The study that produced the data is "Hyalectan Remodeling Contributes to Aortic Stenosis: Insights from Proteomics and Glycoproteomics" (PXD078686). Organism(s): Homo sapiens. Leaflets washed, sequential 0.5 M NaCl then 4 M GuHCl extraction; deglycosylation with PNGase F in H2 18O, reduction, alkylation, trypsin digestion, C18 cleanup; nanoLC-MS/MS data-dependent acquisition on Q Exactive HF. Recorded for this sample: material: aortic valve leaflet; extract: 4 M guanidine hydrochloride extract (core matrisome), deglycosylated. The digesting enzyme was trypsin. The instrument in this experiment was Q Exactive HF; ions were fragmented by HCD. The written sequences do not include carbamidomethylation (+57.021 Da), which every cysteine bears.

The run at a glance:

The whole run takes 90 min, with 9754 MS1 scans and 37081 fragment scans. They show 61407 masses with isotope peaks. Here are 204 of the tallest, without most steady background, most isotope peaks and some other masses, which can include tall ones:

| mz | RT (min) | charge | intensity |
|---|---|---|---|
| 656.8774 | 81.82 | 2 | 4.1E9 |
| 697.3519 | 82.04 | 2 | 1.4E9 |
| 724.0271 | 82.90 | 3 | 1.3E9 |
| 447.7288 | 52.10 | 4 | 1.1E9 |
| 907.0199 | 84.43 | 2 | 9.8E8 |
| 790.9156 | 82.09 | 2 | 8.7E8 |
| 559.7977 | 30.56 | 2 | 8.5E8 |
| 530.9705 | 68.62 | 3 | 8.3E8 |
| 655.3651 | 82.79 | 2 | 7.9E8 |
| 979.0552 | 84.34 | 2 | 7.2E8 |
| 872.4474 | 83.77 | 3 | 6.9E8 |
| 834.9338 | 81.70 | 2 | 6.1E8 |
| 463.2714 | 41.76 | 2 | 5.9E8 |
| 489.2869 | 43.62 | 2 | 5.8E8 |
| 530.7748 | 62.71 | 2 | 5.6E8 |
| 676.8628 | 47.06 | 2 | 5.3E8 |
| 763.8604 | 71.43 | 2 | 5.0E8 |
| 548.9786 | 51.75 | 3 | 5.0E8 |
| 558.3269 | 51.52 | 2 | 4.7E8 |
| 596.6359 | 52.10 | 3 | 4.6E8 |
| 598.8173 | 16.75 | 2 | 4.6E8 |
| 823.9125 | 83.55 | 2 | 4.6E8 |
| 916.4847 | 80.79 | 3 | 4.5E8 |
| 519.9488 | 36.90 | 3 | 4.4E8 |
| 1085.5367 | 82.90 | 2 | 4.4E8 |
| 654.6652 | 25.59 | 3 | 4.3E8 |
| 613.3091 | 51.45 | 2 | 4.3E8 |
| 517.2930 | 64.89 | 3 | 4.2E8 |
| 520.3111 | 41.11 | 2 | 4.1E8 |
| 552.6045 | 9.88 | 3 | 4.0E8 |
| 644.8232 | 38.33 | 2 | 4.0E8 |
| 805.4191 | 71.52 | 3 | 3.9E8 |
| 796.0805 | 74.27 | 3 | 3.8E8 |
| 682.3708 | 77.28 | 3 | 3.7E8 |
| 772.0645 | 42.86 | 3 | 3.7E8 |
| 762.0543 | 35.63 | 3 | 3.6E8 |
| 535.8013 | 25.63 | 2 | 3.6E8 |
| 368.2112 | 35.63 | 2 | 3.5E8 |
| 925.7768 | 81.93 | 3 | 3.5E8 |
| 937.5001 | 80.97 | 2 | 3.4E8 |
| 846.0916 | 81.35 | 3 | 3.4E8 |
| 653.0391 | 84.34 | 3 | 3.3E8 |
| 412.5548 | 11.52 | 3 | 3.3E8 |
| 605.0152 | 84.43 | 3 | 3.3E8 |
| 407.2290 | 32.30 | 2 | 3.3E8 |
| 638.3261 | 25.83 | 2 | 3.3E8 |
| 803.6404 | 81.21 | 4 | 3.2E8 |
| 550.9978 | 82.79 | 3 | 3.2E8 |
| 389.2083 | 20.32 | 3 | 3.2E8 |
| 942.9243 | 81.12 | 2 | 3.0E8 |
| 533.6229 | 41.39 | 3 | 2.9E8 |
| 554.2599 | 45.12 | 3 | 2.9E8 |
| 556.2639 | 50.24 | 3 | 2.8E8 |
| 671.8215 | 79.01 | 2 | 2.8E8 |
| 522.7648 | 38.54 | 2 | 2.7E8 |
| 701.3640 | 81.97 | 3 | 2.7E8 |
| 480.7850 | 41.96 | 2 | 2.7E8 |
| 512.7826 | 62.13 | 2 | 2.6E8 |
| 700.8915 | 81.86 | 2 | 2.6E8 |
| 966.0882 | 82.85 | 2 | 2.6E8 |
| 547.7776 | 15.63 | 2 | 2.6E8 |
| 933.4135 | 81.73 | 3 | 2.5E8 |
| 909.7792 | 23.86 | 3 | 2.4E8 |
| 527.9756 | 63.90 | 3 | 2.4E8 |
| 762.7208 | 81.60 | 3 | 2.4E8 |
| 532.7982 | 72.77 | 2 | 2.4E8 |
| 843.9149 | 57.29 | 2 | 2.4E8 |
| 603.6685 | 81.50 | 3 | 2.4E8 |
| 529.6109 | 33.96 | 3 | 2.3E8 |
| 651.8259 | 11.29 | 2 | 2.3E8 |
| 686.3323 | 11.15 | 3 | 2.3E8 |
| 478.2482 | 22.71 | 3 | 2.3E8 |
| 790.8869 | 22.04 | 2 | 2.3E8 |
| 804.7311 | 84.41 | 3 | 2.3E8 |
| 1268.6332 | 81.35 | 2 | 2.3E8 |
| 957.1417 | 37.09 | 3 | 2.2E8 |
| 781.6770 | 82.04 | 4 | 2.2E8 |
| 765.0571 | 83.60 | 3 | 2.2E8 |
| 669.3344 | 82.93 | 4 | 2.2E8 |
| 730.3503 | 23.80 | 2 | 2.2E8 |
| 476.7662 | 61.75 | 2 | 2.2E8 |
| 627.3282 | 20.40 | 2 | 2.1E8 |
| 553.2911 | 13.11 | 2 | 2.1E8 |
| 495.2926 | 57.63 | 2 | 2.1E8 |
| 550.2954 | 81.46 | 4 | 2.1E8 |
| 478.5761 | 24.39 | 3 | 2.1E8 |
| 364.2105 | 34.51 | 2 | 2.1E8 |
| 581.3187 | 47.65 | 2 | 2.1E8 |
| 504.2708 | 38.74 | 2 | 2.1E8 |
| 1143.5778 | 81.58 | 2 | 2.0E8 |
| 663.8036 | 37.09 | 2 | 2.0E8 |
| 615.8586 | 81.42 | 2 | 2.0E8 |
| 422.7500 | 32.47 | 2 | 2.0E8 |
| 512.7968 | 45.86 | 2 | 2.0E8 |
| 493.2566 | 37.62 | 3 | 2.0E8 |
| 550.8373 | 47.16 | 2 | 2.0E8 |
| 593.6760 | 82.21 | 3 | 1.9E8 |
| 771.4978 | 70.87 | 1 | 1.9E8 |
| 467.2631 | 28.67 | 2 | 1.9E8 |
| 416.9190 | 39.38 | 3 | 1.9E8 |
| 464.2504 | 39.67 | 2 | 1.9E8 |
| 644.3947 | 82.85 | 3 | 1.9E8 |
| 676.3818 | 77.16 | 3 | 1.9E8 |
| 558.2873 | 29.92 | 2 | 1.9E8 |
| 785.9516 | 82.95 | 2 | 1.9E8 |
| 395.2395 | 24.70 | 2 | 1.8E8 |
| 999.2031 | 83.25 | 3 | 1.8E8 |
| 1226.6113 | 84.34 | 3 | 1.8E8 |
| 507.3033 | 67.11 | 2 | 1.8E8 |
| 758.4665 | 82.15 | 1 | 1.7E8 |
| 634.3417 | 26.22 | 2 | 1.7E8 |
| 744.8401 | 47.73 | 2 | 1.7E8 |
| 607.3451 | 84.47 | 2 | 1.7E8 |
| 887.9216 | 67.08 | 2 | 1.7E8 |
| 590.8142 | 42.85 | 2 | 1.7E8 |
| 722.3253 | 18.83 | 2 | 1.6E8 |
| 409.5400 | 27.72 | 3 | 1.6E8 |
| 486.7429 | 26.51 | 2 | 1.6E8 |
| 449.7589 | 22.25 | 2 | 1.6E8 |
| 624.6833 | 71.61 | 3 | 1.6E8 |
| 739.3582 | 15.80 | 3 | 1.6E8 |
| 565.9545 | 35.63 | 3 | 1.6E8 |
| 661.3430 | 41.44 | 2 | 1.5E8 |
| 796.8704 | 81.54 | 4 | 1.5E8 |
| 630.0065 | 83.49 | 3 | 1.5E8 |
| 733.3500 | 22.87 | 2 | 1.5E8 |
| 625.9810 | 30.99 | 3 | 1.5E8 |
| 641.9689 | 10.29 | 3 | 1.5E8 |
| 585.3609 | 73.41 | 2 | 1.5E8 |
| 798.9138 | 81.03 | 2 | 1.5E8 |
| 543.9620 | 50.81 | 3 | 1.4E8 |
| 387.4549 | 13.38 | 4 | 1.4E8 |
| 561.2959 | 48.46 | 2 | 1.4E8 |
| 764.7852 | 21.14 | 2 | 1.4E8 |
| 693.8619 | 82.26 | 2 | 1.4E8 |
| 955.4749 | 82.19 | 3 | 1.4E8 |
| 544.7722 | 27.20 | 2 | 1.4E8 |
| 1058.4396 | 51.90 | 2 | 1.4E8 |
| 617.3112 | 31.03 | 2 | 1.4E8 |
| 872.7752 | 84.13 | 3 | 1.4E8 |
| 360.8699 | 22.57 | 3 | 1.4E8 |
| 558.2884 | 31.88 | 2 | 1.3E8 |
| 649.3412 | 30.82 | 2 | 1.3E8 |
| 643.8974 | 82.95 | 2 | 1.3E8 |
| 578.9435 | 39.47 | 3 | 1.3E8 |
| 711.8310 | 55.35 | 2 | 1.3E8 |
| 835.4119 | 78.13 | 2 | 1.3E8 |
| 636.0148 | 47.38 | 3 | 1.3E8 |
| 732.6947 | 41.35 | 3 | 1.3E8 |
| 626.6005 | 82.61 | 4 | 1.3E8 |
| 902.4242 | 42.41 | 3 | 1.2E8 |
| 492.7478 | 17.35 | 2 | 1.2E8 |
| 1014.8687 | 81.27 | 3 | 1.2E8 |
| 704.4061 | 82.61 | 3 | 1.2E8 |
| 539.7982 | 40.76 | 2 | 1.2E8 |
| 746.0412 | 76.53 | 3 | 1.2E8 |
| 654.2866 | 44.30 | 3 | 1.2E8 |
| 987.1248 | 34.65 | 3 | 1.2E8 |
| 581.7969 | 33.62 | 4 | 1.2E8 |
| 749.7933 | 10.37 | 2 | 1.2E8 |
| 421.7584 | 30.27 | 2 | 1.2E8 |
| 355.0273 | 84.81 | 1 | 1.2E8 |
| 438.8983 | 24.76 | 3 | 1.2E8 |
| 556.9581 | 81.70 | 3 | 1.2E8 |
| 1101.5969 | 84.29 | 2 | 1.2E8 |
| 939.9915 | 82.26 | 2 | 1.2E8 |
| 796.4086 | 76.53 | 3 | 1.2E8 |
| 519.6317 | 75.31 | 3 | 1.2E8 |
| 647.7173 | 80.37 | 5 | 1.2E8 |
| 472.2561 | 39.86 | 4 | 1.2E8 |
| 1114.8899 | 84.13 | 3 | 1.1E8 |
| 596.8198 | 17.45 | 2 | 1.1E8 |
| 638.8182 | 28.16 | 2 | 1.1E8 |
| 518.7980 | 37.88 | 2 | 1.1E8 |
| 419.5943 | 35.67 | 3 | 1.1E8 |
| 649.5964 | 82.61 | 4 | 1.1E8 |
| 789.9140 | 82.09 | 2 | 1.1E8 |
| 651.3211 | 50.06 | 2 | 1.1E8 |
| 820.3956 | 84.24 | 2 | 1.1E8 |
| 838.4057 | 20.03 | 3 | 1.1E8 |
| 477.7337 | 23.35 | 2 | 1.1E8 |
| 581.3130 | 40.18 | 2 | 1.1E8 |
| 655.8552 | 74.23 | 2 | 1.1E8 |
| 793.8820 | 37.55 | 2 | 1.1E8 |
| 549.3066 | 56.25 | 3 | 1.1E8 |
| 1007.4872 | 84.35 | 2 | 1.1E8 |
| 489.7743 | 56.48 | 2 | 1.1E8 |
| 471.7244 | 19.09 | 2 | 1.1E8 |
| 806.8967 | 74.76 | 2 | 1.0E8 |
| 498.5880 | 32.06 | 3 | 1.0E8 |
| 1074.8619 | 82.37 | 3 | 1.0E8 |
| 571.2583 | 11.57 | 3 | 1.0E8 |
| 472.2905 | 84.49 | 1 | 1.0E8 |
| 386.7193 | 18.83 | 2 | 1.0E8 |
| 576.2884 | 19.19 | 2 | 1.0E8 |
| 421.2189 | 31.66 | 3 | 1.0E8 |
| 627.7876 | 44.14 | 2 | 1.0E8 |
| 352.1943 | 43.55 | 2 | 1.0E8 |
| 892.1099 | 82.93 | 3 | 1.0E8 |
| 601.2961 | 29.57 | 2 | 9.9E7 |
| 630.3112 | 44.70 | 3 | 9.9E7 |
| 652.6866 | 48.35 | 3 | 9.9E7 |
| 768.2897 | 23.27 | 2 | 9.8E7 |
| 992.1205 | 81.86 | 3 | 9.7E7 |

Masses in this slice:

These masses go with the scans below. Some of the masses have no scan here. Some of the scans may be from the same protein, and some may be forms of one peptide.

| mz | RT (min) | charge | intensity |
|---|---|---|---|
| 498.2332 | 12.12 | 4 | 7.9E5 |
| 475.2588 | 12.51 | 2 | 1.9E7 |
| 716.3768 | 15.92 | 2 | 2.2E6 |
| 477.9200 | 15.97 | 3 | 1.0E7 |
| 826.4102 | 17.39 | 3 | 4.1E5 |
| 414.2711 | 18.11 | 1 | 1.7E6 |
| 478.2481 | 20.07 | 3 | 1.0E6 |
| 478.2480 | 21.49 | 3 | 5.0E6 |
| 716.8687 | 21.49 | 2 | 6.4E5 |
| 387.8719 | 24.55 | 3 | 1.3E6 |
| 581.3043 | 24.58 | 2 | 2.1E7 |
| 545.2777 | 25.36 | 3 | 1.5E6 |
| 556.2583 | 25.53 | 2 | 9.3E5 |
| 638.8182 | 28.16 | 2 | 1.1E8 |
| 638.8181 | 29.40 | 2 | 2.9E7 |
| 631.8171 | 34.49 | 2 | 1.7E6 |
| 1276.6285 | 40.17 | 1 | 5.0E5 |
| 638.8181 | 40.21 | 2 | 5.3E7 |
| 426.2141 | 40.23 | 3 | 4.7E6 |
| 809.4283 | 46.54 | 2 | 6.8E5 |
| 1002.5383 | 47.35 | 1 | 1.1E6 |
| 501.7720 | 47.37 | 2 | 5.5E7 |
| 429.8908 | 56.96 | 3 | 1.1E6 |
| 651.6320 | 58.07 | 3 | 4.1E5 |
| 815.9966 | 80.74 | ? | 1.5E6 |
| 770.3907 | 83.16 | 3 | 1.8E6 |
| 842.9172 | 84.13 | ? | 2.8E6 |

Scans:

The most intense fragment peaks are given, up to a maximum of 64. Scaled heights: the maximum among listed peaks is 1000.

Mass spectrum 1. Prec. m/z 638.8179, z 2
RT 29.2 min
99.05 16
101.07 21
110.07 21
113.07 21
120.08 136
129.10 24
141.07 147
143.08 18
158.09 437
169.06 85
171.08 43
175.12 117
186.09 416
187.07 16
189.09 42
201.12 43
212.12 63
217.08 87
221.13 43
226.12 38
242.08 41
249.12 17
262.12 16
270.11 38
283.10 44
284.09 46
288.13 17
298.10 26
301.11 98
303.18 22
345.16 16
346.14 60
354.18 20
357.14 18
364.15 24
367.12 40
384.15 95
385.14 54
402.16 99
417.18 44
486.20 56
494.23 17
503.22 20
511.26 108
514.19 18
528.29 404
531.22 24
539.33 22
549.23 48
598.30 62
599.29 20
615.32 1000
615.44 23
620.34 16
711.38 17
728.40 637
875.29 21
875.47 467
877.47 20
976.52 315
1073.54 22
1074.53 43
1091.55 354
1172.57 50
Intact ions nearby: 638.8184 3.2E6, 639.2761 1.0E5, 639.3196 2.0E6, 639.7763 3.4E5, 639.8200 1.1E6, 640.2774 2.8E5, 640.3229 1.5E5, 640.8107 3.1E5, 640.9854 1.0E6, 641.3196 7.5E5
Peak assignments:
m/z 615.32: y5
m/z 728.40: y6
m/z 875.47: y7
m/z 158.09: a2
m/z 186.09: b2
m/z 528.29: y4
m/z 1091.55: y9
m/z 976.52: y8
m/z 120.08: imm. F
m/z 175.12: y1
m/z 511.26: y4-17
m/z 402.16: b4
m/z 301.11: b3
m/z 384.15: b4-18
m/z 217.08: N(+0.98)T internal
m/z 169.06: b2-17
m/z 598.30: y5-17
m/z 346.14: N(+0.98)TF-18 internal
m/z 385.14: b4-17
m/z 549.23: b5
m/z 284.09: b3-17
m/z 283.10: b3-18
m/z 1074.53: y9-17
m/z 221.13: TF-28 internal
m/z 201.12: IS internal
m/z 189.09: N(+0.98)T-28 internal
m/z 226.12: PQ internal
m/z 531.22: b5-18
m/z 364.15: N(+0.98)TF internal
m/z 1073.54: y9-18
m/z 303.18: y2
m/z 101.07: imm. Q
m/z 354.18: PQQ internal
m/z 711.38: y6-17
m/z 249.12: TF internal
m/z 187.07: AN(+0.98) internal
Assignment: NAN(+0.98)TFISPQQR
Confidence in the match: almost certain
Other contenders: nothing close

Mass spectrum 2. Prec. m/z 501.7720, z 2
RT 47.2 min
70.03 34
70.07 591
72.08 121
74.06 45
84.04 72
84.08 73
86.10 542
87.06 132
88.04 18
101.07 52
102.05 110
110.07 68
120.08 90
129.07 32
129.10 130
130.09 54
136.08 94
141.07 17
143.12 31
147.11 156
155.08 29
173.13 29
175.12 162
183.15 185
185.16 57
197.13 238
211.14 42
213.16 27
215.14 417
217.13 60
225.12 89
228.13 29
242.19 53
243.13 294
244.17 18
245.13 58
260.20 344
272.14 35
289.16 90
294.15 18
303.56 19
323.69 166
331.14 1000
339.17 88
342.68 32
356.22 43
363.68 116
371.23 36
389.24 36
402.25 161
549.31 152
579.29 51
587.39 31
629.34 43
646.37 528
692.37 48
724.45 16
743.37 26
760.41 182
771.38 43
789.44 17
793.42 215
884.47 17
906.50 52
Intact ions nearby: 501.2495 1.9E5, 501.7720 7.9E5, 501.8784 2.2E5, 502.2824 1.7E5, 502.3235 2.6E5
Peak assignments:
m/z 70.07: imm. P
m/z 86.10: imm. L/I
m/z 646.37: y5
m/z 215.14: a2
m/z 243.13: b2
m/z 760.41: y6
m/z 323.69: y5^2
m/z 175.12: y1
m/z 402.25: y3
m/z 549.31: y4
m/z 87.06: imm. N
m/z 102.05: a1
m/z 120.08: imm. F
m/z 289.16: y2
m/z 225.12: b2-18
m/z 339.17: b3-18
m/z 84.04: imm. E-18
m/z 217.13: PF-28 internal
m/z 245.13: PF internal
m/z 629.34: y5-17
m/z 272.14: y2-17
m/z 228.13: LN internal
Assignment: ELNPFINR
Confidence in the match: almost certain
Other contenders: nothing close

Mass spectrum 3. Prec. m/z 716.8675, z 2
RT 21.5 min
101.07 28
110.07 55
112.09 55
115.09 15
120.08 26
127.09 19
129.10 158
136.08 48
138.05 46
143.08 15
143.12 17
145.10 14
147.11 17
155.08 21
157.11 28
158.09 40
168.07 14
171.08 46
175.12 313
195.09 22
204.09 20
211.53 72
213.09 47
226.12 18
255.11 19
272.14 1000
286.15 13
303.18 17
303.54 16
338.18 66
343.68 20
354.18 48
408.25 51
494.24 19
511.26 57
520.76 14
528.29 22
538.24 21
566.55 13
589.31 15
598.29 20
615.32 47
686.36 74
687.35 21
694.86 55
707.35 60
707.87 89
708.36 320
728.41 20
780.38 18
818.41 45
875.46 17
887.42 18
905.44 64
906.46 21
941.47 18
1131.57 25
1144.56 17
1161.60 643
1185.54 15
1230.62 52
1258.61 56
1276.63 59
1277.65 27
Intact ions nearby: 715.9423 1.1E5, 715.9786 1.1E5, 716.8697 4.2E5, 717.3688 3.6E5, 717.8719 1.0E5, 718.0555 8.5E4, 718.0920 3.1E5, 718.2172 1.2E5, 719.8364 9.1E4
Against scan 1, the neutral mass is about 156.10 Da heavier. Shared peaks include that scan's y1, y2, y4, y5, y6 and y7.
Peak assignments:
m/z 272.14: b2
m/z 1161.60: y10
m/z 708.36: precursor-17^2
m/z 175.12: y1
m/z 707.87: precursor-18^2
m/z 905.44: b8
m/z 1276.63: y11
m/z 511.26: y4-17
m/z 1258.61: b11
m/z 112.09: imm. R-17
m/z 1230.62: a11
m/z 354.18: PQQ internal
m/z 615.32: y5
m/z 818.41: b7
m/z 158.09: y1-17
m/z 101.07: imm. Q
m/z 157.11: y1-18
m/z 120.08: imm. F
m/z 528.29: y4
m/z 598.29: y5-17
m/z 728.41: y6
m/z 255.11: b2-17
m/z 226.12: PQ internal
m/z 875.46: y7
m/z 1144.56: y10-17
m/z 303.18: y2
m/z 286.15: y2-17
Assignment: RN(+0.98)ANTFISPQQR
Confidence in the match: almost certain
Other contenders: nothing close

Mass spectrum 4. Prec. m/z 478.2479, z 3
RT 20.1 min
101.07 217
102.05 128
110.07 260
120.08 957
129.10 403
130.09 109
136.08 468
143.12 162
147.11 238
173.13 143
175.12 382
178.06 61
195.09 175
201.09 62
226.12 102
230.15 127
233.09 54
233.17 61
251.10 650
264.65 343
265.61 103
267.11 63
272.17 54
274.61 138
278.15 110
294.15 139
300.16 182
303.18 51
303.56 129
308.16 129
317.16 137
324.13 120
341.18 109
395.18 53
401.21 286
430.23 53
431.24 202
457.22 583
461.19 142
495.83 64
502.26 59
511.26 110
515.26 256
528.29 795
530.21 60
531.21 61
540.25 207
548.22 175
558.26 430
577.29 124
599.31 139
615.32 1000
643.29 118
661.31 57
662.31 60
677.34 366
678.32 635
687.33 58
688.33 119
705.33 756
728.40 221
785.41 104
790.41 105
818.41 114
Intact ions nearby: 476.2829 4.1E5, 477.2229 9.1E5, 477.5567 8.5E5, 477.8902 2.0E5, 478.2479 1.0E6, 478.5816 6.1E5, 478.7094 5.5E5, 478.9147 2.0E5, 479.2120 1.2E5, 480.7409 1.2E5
The same neutral mass as scan 3, in a different charge state. A modification may sit on another residue here, which would move the fragments between the two sites. Recurring here: that scan's b7, y1, y2, y4, y5 and y6.
Peak assignments:
m/z 615.32: y5
m/z 120.08: imm. F
m/z 528.29: y4
m/z 705.33: b6
m/z 457.22: b4
m/z 558.26: b5
m/z 175.12: y1
m/z 677.34: a6
m/z 264.65: y4^2
m/z 728.40: y6
m/z 101.07: imm. Q
m/z 540.25: b5-18
m/z 431.24: y3
m/z 308.16: y5^2
m/z 818.41: b7
m/z 511.26: y4-17
m/z 226.12: PQ internal
m/z 687.33: b6-18
m/z 303.18: y2
Assignment: RNAN(+0.98)TFISPQQR
Confidence in the match: about even
Other contenders: RN(+0.98)ANTFISPQQR - less likely
Too few site-determining ions to place the modification firmly.

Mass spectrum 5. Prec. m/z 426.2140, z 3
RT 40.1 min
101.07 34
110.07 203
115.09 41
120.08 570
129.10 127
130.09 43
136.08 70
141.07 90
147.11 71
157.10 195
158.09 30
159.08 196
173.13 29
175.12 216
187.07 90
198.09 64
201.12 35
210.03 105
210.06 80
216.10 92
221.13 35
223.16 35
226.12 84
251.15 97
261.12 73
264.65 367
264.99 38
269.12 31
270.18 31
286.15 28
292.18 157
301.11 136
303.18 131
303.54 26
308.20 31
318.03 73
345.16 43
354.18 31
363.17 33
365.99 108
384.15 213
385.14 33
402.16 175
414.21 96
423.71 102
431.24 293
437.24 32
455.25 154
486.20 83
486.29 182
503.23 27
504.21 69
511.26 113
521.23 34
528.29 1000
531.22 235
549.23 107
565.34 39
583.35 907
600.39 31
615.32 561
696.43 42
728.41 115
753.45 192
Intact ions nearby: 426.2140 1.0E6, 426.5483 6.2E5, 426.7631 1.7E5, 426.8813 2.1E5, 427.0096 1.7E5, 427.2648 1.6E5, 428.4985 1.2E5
Same neutral mass as scan 1, at another charge, but 11 min later. A modification may sit on another residue here, which would move the fragments between the two sites. The peaks in common include that scan's b3, b4, b5, y1, y2, y4, y5 and y6.
Peak assignments:
m/z 528.29: y4
m/z 120.08: imm. F
m/z 615.32: y5
m/z 264.65: y4^2
m/z 431.24: y3
m/z 531.22: b5-18
m/z 175.12: y1
m/z 384.15: b4-18
m/z 159.08: a2
m/z 402.16: b4
m/z 301.11: b3
m/z 303.18: y2
m/z 728.41: y6
m/z 511.26: y4-17
m/z 549.23: b5
m/z 414.21: y3-17
m/z 216.10: NT internal
m/z 187.07: b2
m/z 226.12: PQ internal
m/z 198.09: NT-18 internal
m/z 345.16: NTF-18 internal
m/z 201.12: IS internal
m/z 101.07: imm. Q
m/z 521.23: a5
m/z 363.17: NTF internal
m/z 385.14: b4-17
m/z 354.18: PQQ internal
m/z 158.09: y1-17
m/z 173.13: IS-28 internal
m/z 286.15: y2-17
Assignment: N(+0.98)ANTFISPQQR
Confidence in the match: almost certain
Other contenders: nothing close

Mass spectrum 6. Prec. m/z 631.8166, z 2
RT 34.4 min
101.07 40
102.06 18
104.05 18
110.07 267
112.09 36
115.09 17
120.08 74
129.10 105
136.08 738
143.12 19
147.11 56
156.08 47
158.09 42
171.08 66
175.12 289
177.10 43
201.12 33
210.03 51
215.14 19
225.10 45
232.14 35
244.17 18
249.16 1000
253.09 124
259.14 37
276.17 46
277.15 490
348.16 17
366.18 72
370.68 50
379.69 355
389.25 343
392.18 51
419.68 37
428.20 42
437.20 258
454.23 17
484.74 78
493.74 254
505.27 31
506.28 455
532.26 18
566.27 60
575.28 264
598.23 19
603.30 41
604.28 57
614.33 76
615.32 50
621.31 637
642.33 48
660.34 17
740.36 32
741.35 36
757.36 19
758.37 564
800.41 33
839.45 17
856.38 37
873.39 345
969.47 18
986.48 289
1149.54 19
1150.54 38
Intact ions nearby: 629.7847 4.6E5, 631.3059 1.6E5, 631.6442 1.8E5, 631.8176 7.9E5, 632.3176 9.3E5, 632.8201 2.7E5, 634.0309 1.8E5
Peak assignments:
m/z 249.16: a2
m/z 136.08: imm. Y
m/z 621.31: y5
m/z 758.37: y6
m/z 277.15: b2
m/z 379.69: y6^2
m/z 986.48: y8
m/z 110.07: imm. H
m/z 493.74: y8^2
m/z 129.10: y1-18
m/z 484.74: y8-18^2
m/z 366.18: DIH internal
m/z 604.28: y5-17
m/z 147.11: y1
m/z 392.18: b3
m/z 370.68: y6-18^2
m/z 642.33: b5
m/z 603.30: y5-18
m/z 259.14: b2-18
m/z 741.35: y6-17
m/z 740.36: y6-18
m/z 505.27: b4
m/z 104.05: imm. M
m/z 969.47: y8-17
m/z 102.06: imm. E
Assignment: YLDIHER(+0.98)MGK
Confidence in the match: about even
Other contenders: nothing close

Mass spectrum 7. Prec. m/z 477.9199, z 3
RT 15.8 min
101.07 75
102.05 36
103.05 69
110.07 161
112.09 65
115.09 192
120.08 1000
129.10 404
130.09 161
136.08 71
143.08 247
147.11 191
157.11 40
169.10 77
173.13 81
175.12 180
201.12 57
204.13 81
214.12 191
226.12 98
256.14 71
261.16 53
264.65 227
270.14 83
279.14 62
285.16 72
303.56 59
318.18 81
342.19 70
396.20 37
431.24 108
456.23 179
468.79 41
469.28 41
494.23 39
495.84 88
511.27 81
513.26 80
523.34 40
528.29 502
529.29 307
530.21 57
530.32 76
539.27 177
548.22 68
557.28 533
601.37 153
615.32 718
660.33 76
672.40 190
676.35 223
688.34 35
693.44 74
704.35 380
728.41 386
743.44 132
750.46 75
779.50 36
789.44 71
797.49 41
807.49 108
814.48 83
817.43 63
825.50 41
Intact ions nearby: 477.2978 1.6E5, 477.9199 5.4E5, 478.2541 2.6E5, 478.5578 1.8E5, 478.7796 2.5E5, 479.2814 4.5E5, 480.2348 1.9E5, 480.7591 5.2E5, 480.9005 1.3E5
Compared with scan 3, the neutral mass is about 0.98 Da lighter. The peaks in common include that scan's y1, y4, y5 and y6. Shifted by that mass: scan 3's b7 to 817.43.
Peak assignments:
m/z 120.08: imm. F
m/z 615.32: y5
m/z 557.28: b5
m/z 528.29: y4
m/z 728.41: y6
m/z 704.35: b6
m/z 529.29: a5
m/z 264.65: y4^2
m/z 676.35: a6
m/z 175.12: y1
m/z 456.23: b4
m/z 539.27: b5-18
m/z 431.24: y3
m/z 226.12: PQ internal
m/z 270.14: b5-18^2
m/z 173.13: IS-28 internal
m/z 511.27: y4-17
m/z 101.07: imm. Q
m/z 789.44: a7
m/z 256.14: y4-17^2
m/z 342.19: b3
m/z 112.09: imm. R-17
m/z 817.43: b7
m/z 279.14: b5^2
m/z 201.12: IS internal
m/z 261.16: FI internal
m/z 157.11: y1-18
Assignment: RNANTFISPQQR
Confidence in the match: almost certain
Other contenders: nothing close
Further peaks fit a co-eluting peptide: AAAAAAALQAK/2 at m/z 478.78, with b2 143.08, y1 147.11, b3 214.12, b4 285.16, y6 601.37, y7 672.40, y8 743.44, y9 814.48

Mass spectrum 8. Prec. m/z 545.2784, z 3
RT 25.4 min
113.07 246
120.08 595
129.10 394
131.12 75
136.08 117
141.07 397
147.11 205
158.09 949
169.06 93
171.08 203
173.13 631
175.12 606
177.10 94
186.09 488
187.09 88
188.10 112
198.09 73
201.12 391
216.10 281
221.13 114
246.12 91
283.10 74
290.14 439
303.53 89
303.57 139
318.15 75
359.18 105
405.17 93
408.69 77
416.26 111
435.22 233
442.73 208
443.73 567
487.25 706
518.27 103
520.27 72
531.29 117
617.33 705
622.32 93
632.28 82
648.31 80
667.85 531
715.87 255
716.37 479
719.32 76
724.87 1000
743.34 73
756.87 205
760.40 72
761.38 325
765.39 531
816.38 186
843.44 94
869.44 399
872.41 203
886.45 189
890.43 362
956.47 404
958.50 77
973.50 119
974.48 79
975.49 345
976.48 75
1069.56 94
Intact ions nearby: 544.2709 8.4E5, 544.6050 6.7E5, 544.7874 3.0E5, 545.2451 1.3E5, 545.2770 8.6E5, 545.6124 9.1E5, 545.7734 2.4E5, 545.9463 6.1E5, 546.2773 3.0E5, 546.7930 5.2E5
Peak assignments:
m/z 724.87: y11^2
m/z 158.09: a2
m/z 487.25: y7^2
m/z 617.33: y9^2
m/z 173.13: IS-28 internal
m/z 175.12: y1
m/z 120.08: imm. F
m/z 443.73: y6^2
m/z 667.85: y10^2
m/z 186.09: b2
m/z 716.37: y11-17^2
m/z 956.47: y7-17
m/z 869.44: y6-17
m/z 201.12: IS internal
m/z 216.10: NT internal
m/z 715.87: y11-18^2
m/z 435.22: y6-17^2
m/z 886.45: y6
m/z 973.50: y7
m/z 188.10: NT-28 internal
m/z 1069.56: y8-17
m/z 169.06: b2-17
m/z 283.10: b3-17
m/z 198.09: NT-18 internal
m/z 760.40: y12^2
Assignment: NANTFISP(+15.99)QQRWR
Confidence in the match: about even
Other contenders: NANTFISPQQRW(+15.99)R - less likely
Too few site-determining ions to place the modification firmly.

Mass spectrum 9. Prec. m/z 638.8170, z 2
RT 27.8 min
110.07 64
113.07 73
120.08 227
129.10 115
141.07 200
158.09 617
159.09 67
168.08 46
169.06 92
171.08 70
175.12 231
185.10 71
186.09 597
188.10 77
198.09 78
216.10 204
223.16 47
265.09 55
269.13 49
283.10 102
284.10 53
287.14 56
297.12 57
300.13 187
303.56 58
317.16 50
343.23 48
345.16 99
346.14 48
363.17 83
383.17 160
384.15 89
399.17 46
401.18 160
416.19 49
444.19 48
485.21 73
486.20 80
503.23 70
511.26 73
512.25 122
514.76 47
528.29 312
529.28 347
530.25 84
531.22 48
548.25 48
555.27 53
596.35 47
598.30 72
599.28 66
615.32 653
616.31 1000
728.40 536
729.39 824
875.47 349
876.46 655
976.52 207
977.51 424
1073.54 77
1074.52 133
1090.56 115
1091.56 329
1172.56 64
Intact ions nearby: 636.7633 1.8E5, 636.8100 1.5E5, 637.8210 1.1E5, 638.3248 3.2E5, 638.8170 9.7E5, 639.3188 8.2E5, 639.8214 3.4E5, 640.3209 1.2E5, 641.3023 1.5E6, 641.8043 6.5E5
The same precursor as scan 1. A modification may sit on another residue here, which would move the fragments between the two sites. Shared peaks include that scan's b2, y1 and y9.
Peak assignments:
m/z 616.31: y5
m/z 729.39: y6
m/z 876.46: y7
m/z 158.09: a2
m/z 186.09: b2
m/z 977.51: y8
m/z 529.28: y4
m/z 1091.56: y9
m/z 175.12: y1
m/z 120.08: imm. F
m/z 216.10: NT internal
m/z 300.13: b3
m/z 383.17: b4-18
m/z 401.18: b4
m/z 1074.52: y9-17
m/z 512.25: y4-17
m/z 283.10: b3-17
m/z 345.16: NTF-18 internal
m/z 169.06: b2-17
m/z 384.15: b4-17
m/z 363.17: NTF internal
m/z 198.09: NT-18 internal
m/z 1073.54: y9-18
m/z 188.10: NT-28 internal
m/z 511.26: y4-18
m/z 598.30: y5-18
m/z 599.28: y5-17
m/z 287.14: y2-17
m/z 548.25: b5
m/z 531.22: b5-17
m/z 168.08: b2-18
Assignment: NANTFISPQQ(+0.98)R
Confidence in the match: more likely than not
Other contenders: NANTFISPQ(+0.98)QR - less likely
Too few site-determining ions to place the modification firmly.

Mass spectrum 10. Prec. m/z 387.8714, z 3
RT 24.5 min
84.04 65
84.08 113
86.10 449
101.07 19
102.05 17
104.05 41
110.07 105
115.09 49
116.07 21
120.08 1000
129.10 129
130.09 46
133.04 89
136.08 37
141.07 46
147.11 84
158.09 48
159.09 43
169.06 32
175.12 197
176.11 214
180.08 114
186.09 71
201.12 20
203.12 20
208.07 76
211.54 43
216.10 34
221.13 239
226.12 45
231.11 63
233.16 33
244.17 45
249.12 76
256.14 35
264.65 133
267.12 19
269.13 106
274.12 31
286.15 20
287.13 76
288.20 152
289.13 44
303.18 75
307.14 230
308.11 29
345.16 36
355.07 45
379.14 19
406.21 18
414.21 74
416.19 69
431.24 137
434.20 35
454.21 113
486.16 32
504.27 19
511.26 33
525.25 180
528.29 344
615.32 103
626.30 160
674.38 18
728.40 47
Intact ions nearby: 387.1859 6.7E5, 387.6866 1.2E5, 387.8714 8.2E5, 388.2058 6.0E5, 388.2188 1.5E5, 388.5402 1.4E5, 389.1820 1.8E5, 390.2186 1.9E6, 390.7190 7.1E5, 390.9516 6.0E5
Against scan 7, the neutral mass is about 270.15 Da lighter. Recurring here: that scan's y1, y3, y4, y4^2, y5 and y6. Moved by the same mass: that scan's b4 to 186.09 (b2 here), b5 to 287.13 (b3 here), b6 to 434.20 (b4 here).
Peak assignments:
m/z 120.08: imm. F
m/z 86.10: imm. L/I
m/z 528.29: y4
m/z 221.13: TF-28 internal
m/z 175.12: y1
m/z 431.24: y3
m/z 264.65: y4^2
m/z 269.13: b3-18
m/z 615.32: y5
m/z 249.12: TF internal
m/z 287.13: b3
m/z 303.18: y2
m/z 414.21: y3-17
m/z 186.09: b2
m/z 416.19: b4-18
m/z 84.04: imm. Q-17
m/z 231.11: TF-18 internal
m/z 158.09: a2
m/z 728.40: y6
m/z 226.12: PQ internal
m/z 256.14: y4-17^2
m/z 434.20: b4
m/z 216.10: NT internal
m/z 511.26: y4-17
m/z 169.06: b2-17
m/z 286.15: y2-17
m/z 201.12: IS internal
m/z 101.07: imm. Q
m/z 406.21: a4
Assignment: ANTFISPQQR
Confidence in the match: almost certain
Other contenders: nothing close

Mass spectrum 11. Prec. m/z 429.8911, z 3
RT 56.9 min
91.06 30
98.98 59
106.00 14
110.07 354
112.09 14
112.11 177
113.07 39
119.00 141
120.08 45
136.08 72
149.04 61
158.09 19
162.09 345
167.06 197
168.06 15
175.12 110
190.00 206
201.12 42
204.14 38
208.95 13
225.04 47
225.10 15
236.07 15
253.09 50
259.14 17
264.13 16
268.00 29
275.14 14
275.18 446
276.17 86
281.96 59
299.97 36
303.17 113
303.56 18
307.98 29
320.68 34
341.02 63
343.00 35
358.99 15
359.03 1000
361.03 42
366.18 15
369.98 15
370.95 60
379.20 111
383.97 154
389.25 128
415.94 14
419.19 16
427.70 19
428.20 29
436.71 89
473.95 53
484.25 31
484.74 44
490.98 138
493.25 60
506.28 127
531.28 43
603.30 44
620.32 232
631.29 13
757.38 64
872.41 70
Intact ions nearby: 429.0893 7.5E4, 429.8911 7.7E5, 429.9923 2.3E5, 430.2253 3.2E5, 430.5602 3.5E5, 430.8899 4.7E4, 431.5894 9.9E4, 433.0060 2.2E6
Peak assignments: nothing assigned
Assignment: no reliable match

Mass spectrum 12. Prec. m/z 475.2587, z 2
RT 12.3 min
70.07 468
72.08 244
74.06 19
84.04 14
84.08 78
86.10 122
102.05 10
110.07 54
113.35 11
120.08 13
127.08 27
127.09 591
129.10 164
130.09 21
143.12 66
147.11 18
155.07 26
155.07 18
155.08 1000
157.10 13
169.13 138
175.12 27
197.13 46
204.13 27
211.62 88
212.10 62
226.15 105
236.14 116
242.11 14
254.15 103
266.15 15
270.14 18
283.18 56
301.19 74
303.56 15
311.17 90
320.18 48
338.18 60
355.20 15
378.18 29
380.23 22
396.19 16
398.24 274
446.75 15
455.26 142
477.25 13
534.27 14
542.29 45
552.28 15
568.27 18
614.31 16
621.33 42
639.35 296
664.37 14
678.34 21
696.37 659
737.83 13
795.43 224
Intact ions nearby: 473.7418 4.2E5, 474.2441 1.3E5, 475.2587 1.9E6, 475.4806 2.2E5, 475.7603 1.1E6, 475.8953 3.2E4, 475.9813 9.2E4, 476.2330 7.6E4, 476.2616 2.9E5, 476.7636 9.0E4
Peak assignments:
m/z 155.08: b2
m/z 696.37: y8
m/z 127.09: a2
m/z 70.07: imm. P
m/z 639.35: y7
m/z 398.24: y4
m/z 72.08: imm. V
m/z 795.43: y9
m/z 129.10: y1-18
m/z 455.26: y5
m/z 169.13: PV-28 internal
m/z 236.14: b3-18
m/z 226.15: a3
m/z 254.15: b3
m/z 311.17: b4
m/z 84.08: imm. K-17
m/z 301.19: y3
m/z 283.18: y3-18
m/z 320.18: y7^2
m/z 197.13: PV internal
m/z 542.29: y6
m/z 621.33: y7-18
m/z 204.13: y2
m/z 380.23: y4-18
m/z 130.09: y1-17
m/z 147.11: y1
m/z 552.28: b7
m/z 446.75: y10^2
m/z 534.27: b7-18
m/z 242.11: GPS internal
m/z 157.10: VG internal
m/z 477.25: b6-18
Assignment: GPVGPSGPPGK
Confidence in the match: almost certain
Other contenders: nothing close

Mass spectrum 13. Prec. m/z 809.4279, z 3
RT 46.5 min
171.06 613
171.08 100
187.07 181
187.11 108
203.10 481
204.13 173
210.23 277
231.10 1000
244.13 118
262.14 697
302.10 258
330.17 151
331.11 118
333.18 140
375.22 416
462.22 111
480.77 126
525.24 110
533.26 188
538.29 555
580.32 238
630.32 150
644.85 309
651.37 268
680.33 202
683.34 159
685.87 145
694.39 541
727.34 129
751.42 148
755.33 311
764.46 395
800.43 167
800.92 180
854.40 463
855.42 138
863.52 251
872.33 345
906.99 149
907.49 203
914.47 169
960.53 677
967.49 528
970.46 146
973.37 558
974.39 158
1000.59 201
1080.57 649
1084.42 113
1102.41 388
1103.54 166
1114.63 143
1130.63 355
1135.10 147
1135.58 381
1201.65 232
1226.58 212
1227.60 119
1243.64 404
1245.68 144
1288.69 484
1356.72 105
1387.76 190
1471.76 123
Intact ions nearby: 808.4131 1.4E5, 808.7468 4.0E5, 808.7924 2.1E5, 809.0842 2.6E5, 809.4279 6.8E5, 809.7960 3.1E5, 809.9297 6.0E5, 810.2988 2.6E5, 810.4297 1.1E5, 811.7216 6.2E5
Peak assignments: nothing assigned
Assignment: unknown

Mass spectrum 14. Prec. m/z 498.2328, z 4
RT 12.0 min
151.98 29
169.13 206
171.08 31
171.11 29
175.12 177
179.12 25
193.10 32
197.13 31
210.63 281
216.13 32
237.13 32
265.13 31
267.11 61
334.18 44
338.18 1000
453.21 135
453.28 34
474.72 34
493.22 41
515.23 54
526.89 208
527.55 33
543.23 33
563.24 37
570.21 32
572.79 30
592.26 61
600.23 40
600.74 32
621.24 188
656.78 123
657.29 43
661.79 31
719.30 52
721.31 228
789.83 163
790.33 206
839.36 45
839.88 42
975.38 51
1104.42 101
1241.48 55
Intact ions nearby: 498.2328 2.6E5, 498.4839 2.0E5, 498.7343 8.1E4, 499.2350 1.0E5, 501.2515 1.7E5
Peak assignments:
m/z 338.18: y2
m/z 721.31: y11^2
m/z 526.89: y12^3
m/z 790.33: y12^2 isotope
m/z 169.13: PV-28 internal
m/z 175.12: y1
m/z 789.83: y12^2
m/z 453.21: y3
m/z 656.78: y10^2
m/z 267.11: HE internal
m/z 592.26: y14^3
m/z 839.36: y13^2
m/z 334.18: PVH internal
m/z 600.23: y9^2
m/z 237.13: VH internal
m/z 216.13: b2
m/z 197.13: PV internal
Assignment: SKPVHELN(+0.98)REACDDYR
Confidence in the match: highly likely
Other contenders: nothing close

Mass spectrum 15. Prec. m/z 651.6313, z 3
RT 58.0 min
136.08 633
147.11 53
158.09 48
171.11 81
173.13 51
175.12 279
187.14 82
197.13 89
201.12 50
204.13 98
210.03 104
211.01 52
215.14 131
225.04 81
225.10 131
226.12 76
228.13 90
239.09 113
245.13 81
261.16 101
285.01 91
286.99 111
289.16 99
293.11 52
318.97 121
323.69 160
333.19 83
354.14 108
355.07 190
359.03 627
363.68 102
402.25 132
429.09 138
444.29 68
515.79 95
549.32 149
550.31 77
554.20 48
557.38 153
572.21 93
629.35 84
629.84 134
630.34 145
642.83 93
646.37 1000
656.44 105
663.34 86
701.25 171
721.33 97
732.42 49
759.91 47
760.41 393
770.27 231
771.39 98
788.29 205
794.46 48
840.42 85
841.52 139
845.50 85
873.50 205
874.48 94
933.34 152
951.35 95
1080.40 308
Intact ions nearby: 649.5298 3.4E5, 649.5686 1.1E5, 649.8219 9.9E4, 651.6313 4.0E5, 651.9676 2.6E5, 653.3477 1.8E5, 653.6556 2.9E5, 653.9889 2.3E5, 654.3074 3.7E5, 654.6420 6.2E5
Relative to scan 2, the neutral mass is about 950.34 Da heavier. Recurring here: scan 2's y1, y2, y3, y4, y5, y5^2 and y6.
Peak assignments:
m/z 646.37: y5
m/z 136.08: imm. Y
m/z 760.41: y6
m/z 1080.40: b9
m/z 175.12: y1
m/z 770.27: b7-18
m/z 788.29: b7
m/z 873.50: y7
m/z 701.25: b6
m/z 323.69: y5^2
m/z 933.34: b8-18
m/z 549.32: y4
m/z 402.25: y3
m/z 225.10: b2
m/z 354.14: b3
m/z 261.16: FI internal
m/z 289.16: y2
m/z 951.35: b8
m/z 572.21: b5
m/z 228.13: LN internal
m/z 629.35: y5-17
m/z 245.13: PF internal
m/z 293.11: YE internal
m/z 158.09: y1-17
m/z 554.20: b5-18
Assignment: SHESMESYELNPFINR
Confidence in the match: almost certain
Other contenders: nothing close

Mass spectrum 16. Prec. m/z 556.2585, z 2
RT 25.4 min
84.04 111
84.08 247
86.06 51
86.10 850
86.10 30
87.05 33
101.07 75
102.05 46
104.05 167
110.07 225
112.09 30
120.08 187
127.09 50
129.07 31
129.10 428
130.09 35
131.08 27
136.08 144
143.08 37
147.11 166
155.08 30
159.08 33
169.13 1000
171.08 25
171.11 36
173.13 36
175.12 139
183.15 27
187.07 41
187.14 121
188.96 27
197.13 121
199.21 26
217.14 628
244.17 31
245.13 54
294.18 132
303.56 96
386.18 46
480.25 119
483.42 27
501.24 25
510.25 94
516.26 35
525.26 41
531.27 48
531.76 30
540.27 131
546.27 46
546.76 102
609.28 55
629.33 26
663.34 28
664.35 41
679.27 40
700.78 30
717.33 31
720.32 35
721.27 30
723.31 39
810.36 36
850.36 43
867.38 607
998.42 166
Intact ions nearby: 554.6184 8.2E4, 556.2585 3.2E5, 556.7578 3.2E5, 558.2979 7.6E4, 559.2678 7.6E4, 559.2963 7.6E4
Peak assignments:
m/z 86.10: imm. L/I
m/z 217.14: a2
m/z 867.38: y8
m/z 129.10: y1-18
m/z 84.08: imm. K-17
m/z 120.08: imm. F
m/z 104.05: imm. M
m/z 147.11: y1
m/z 998.42: y9
m/z 294.18: y2
m/z 480.25: y4
m/z 84.04: imm. E-18
m/z 609.28: y5
m/z 245.13: b2
m/z 102.05: imm. E
m/z 850.36: y8-17
m/z 187.07: EG internal
m/z 810.36: y7
m/z 130.09: y1-17
m/z 159.08: EG-28 internal
m/z 87.05: imm. N
Assignment: LMGSNEGEFK
Confidence in the match: almost certain
Other contenders: nothing close

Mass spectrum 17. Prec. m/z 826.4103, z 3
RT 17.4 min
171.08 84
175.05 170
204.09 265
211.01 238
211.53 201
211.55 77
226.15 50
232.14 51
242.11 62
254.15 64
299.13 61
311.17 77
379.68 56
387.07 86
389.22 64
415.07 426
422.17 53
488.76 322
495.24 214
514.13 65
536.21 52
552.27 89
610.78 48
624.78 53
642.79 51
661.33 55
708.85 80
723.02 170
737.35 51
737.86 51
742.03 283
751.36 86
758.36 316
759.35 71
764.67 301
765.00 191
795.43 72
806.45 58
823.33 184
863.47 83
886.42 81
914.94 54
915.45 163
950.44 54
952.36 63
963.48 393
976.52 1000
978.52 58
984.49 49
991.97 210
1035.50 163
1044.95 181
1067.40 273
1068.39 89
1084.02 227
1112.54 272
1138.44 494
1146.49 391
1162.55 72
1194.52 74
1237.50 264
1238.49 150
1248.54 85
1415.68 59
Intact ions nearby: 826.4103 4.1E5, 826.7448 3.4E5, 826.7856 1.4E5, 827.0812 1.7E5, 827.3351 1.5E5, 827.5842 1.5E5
Peak assignments:
m/z 976.52: y10
m/z 963.48: y20^2
m/z 488.76: y10^2
m/z 742.03: y24^3
m/z 1112.54: y24^2
m/z 1084.02: y23^2
m/z 991.97: y21^2
m/z 1035.50: y22^2
m/z 552.27: b7
m/z 751.36: b17^2
m/z 863.47: y9
m/z 311.17: b4
m/z 254.15: b3
m/z 242.11: GPS internal
m/z 299.13: GPSG internal
m/z 1415.68: y15
m/z 806.45: y8
m/z 914.94: y19^2
m/z 226.15: a3
Assignment: GPVGPSGPP(+15.99)GKDGTSGHP(+15.99)GPIGPP(+15.99)GPR
Confidence in the match: less likely
Other contenders: nothing close

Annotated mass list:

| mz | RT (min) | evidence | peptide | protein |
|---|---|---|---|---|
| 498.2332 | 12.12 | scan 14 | SKPVHELN(+0.98)REACDDYR | MGP |
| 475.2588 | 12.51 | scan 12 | GPVGPSGPPGK | COL3A1 |
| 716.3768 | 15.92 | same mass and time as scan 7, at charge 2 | RNANTFISPQQR | MGP |
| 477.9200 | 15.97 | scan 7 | RNANTFISPQQR | MGP |
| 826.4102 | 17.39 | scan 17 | GPVGPSGPP(+15.99)GKDGTSGHP(+15.99)GPIGPP(+15.99)GPR (only a guess) | COL3A1, if the peptide is right |
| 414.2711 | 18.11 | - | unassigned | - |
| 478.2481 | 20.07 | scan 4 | RNAN(+0.98)TFISPQQR (site uncertain) | MGP |
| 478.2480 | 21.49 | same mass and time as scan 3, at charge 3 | RN(+0.98)ANTFISPQQR | MGP |
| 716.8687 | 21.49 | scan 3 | RN(+0.98)ANTFISPQQR | MGP |
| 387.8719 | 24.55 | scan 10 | ANTFISPQQR | MGP |
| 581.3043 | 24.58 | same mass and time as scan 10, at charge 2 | ANTFISPQQR | MGP |
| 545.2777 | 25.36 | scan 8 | NANTFISP(+15.99)QQRWR (only a guess) | MGP, if the peptide is right |
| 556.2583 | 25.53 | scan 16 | LMGSNEGEFK | COL3A1 |
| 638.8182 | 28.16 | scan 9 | NANTFISPQQ(+0.98)R (site uncertain) | MGP |
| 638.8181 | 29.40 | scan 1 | NAN(+0.98)TFISPQQR | MGP |
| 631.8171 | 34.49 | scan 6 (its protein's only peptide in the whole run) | YLDIHER(+0.98)MGK (only a guess) | TIMM10, if the peptide is right (rests on one peptide) |
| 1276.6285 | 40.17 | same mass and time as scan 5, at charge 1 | N(+0.98)ANTFISPQQR | MGP |
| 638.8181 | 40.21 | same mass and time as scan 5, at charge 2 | N(+0.98)ANTFISPQQR | MGP |
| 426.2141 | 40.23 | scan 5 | N(+0.98)ANTFISPQQR | MGP |
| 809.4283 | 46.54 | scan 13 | unassigned | - |
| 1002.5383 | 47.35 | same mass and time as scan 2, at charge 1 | ELNPFINR | MGP |
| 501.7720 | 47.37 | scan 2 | ELNPFINR | MGP |
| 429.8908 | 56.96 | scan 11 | unassigned | - |
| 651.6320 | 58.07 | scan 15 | SHESMESYELNPFINR | MGP |
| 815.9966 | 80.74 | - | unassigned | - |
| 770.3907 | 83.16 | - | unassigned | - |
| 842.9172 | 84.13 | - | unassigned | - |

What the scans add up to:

- Scans 1, 2, 3, 4, 5, 7, 9, 10, 14 and 15: 6 peptides of Matrix Gla protein (MGP, P08493). These scans cover residues 22-49 and 62-77 of its 103 residues. Scan 8 may belong here too.
- Scans 12 and 16: 2 peptides of Collagen alpha-1(III) chain (COL3A1, P02461). These scans cover residues 1140-1150 and 1392-1401 of its 1466 residues. Scan 17 may belong here too.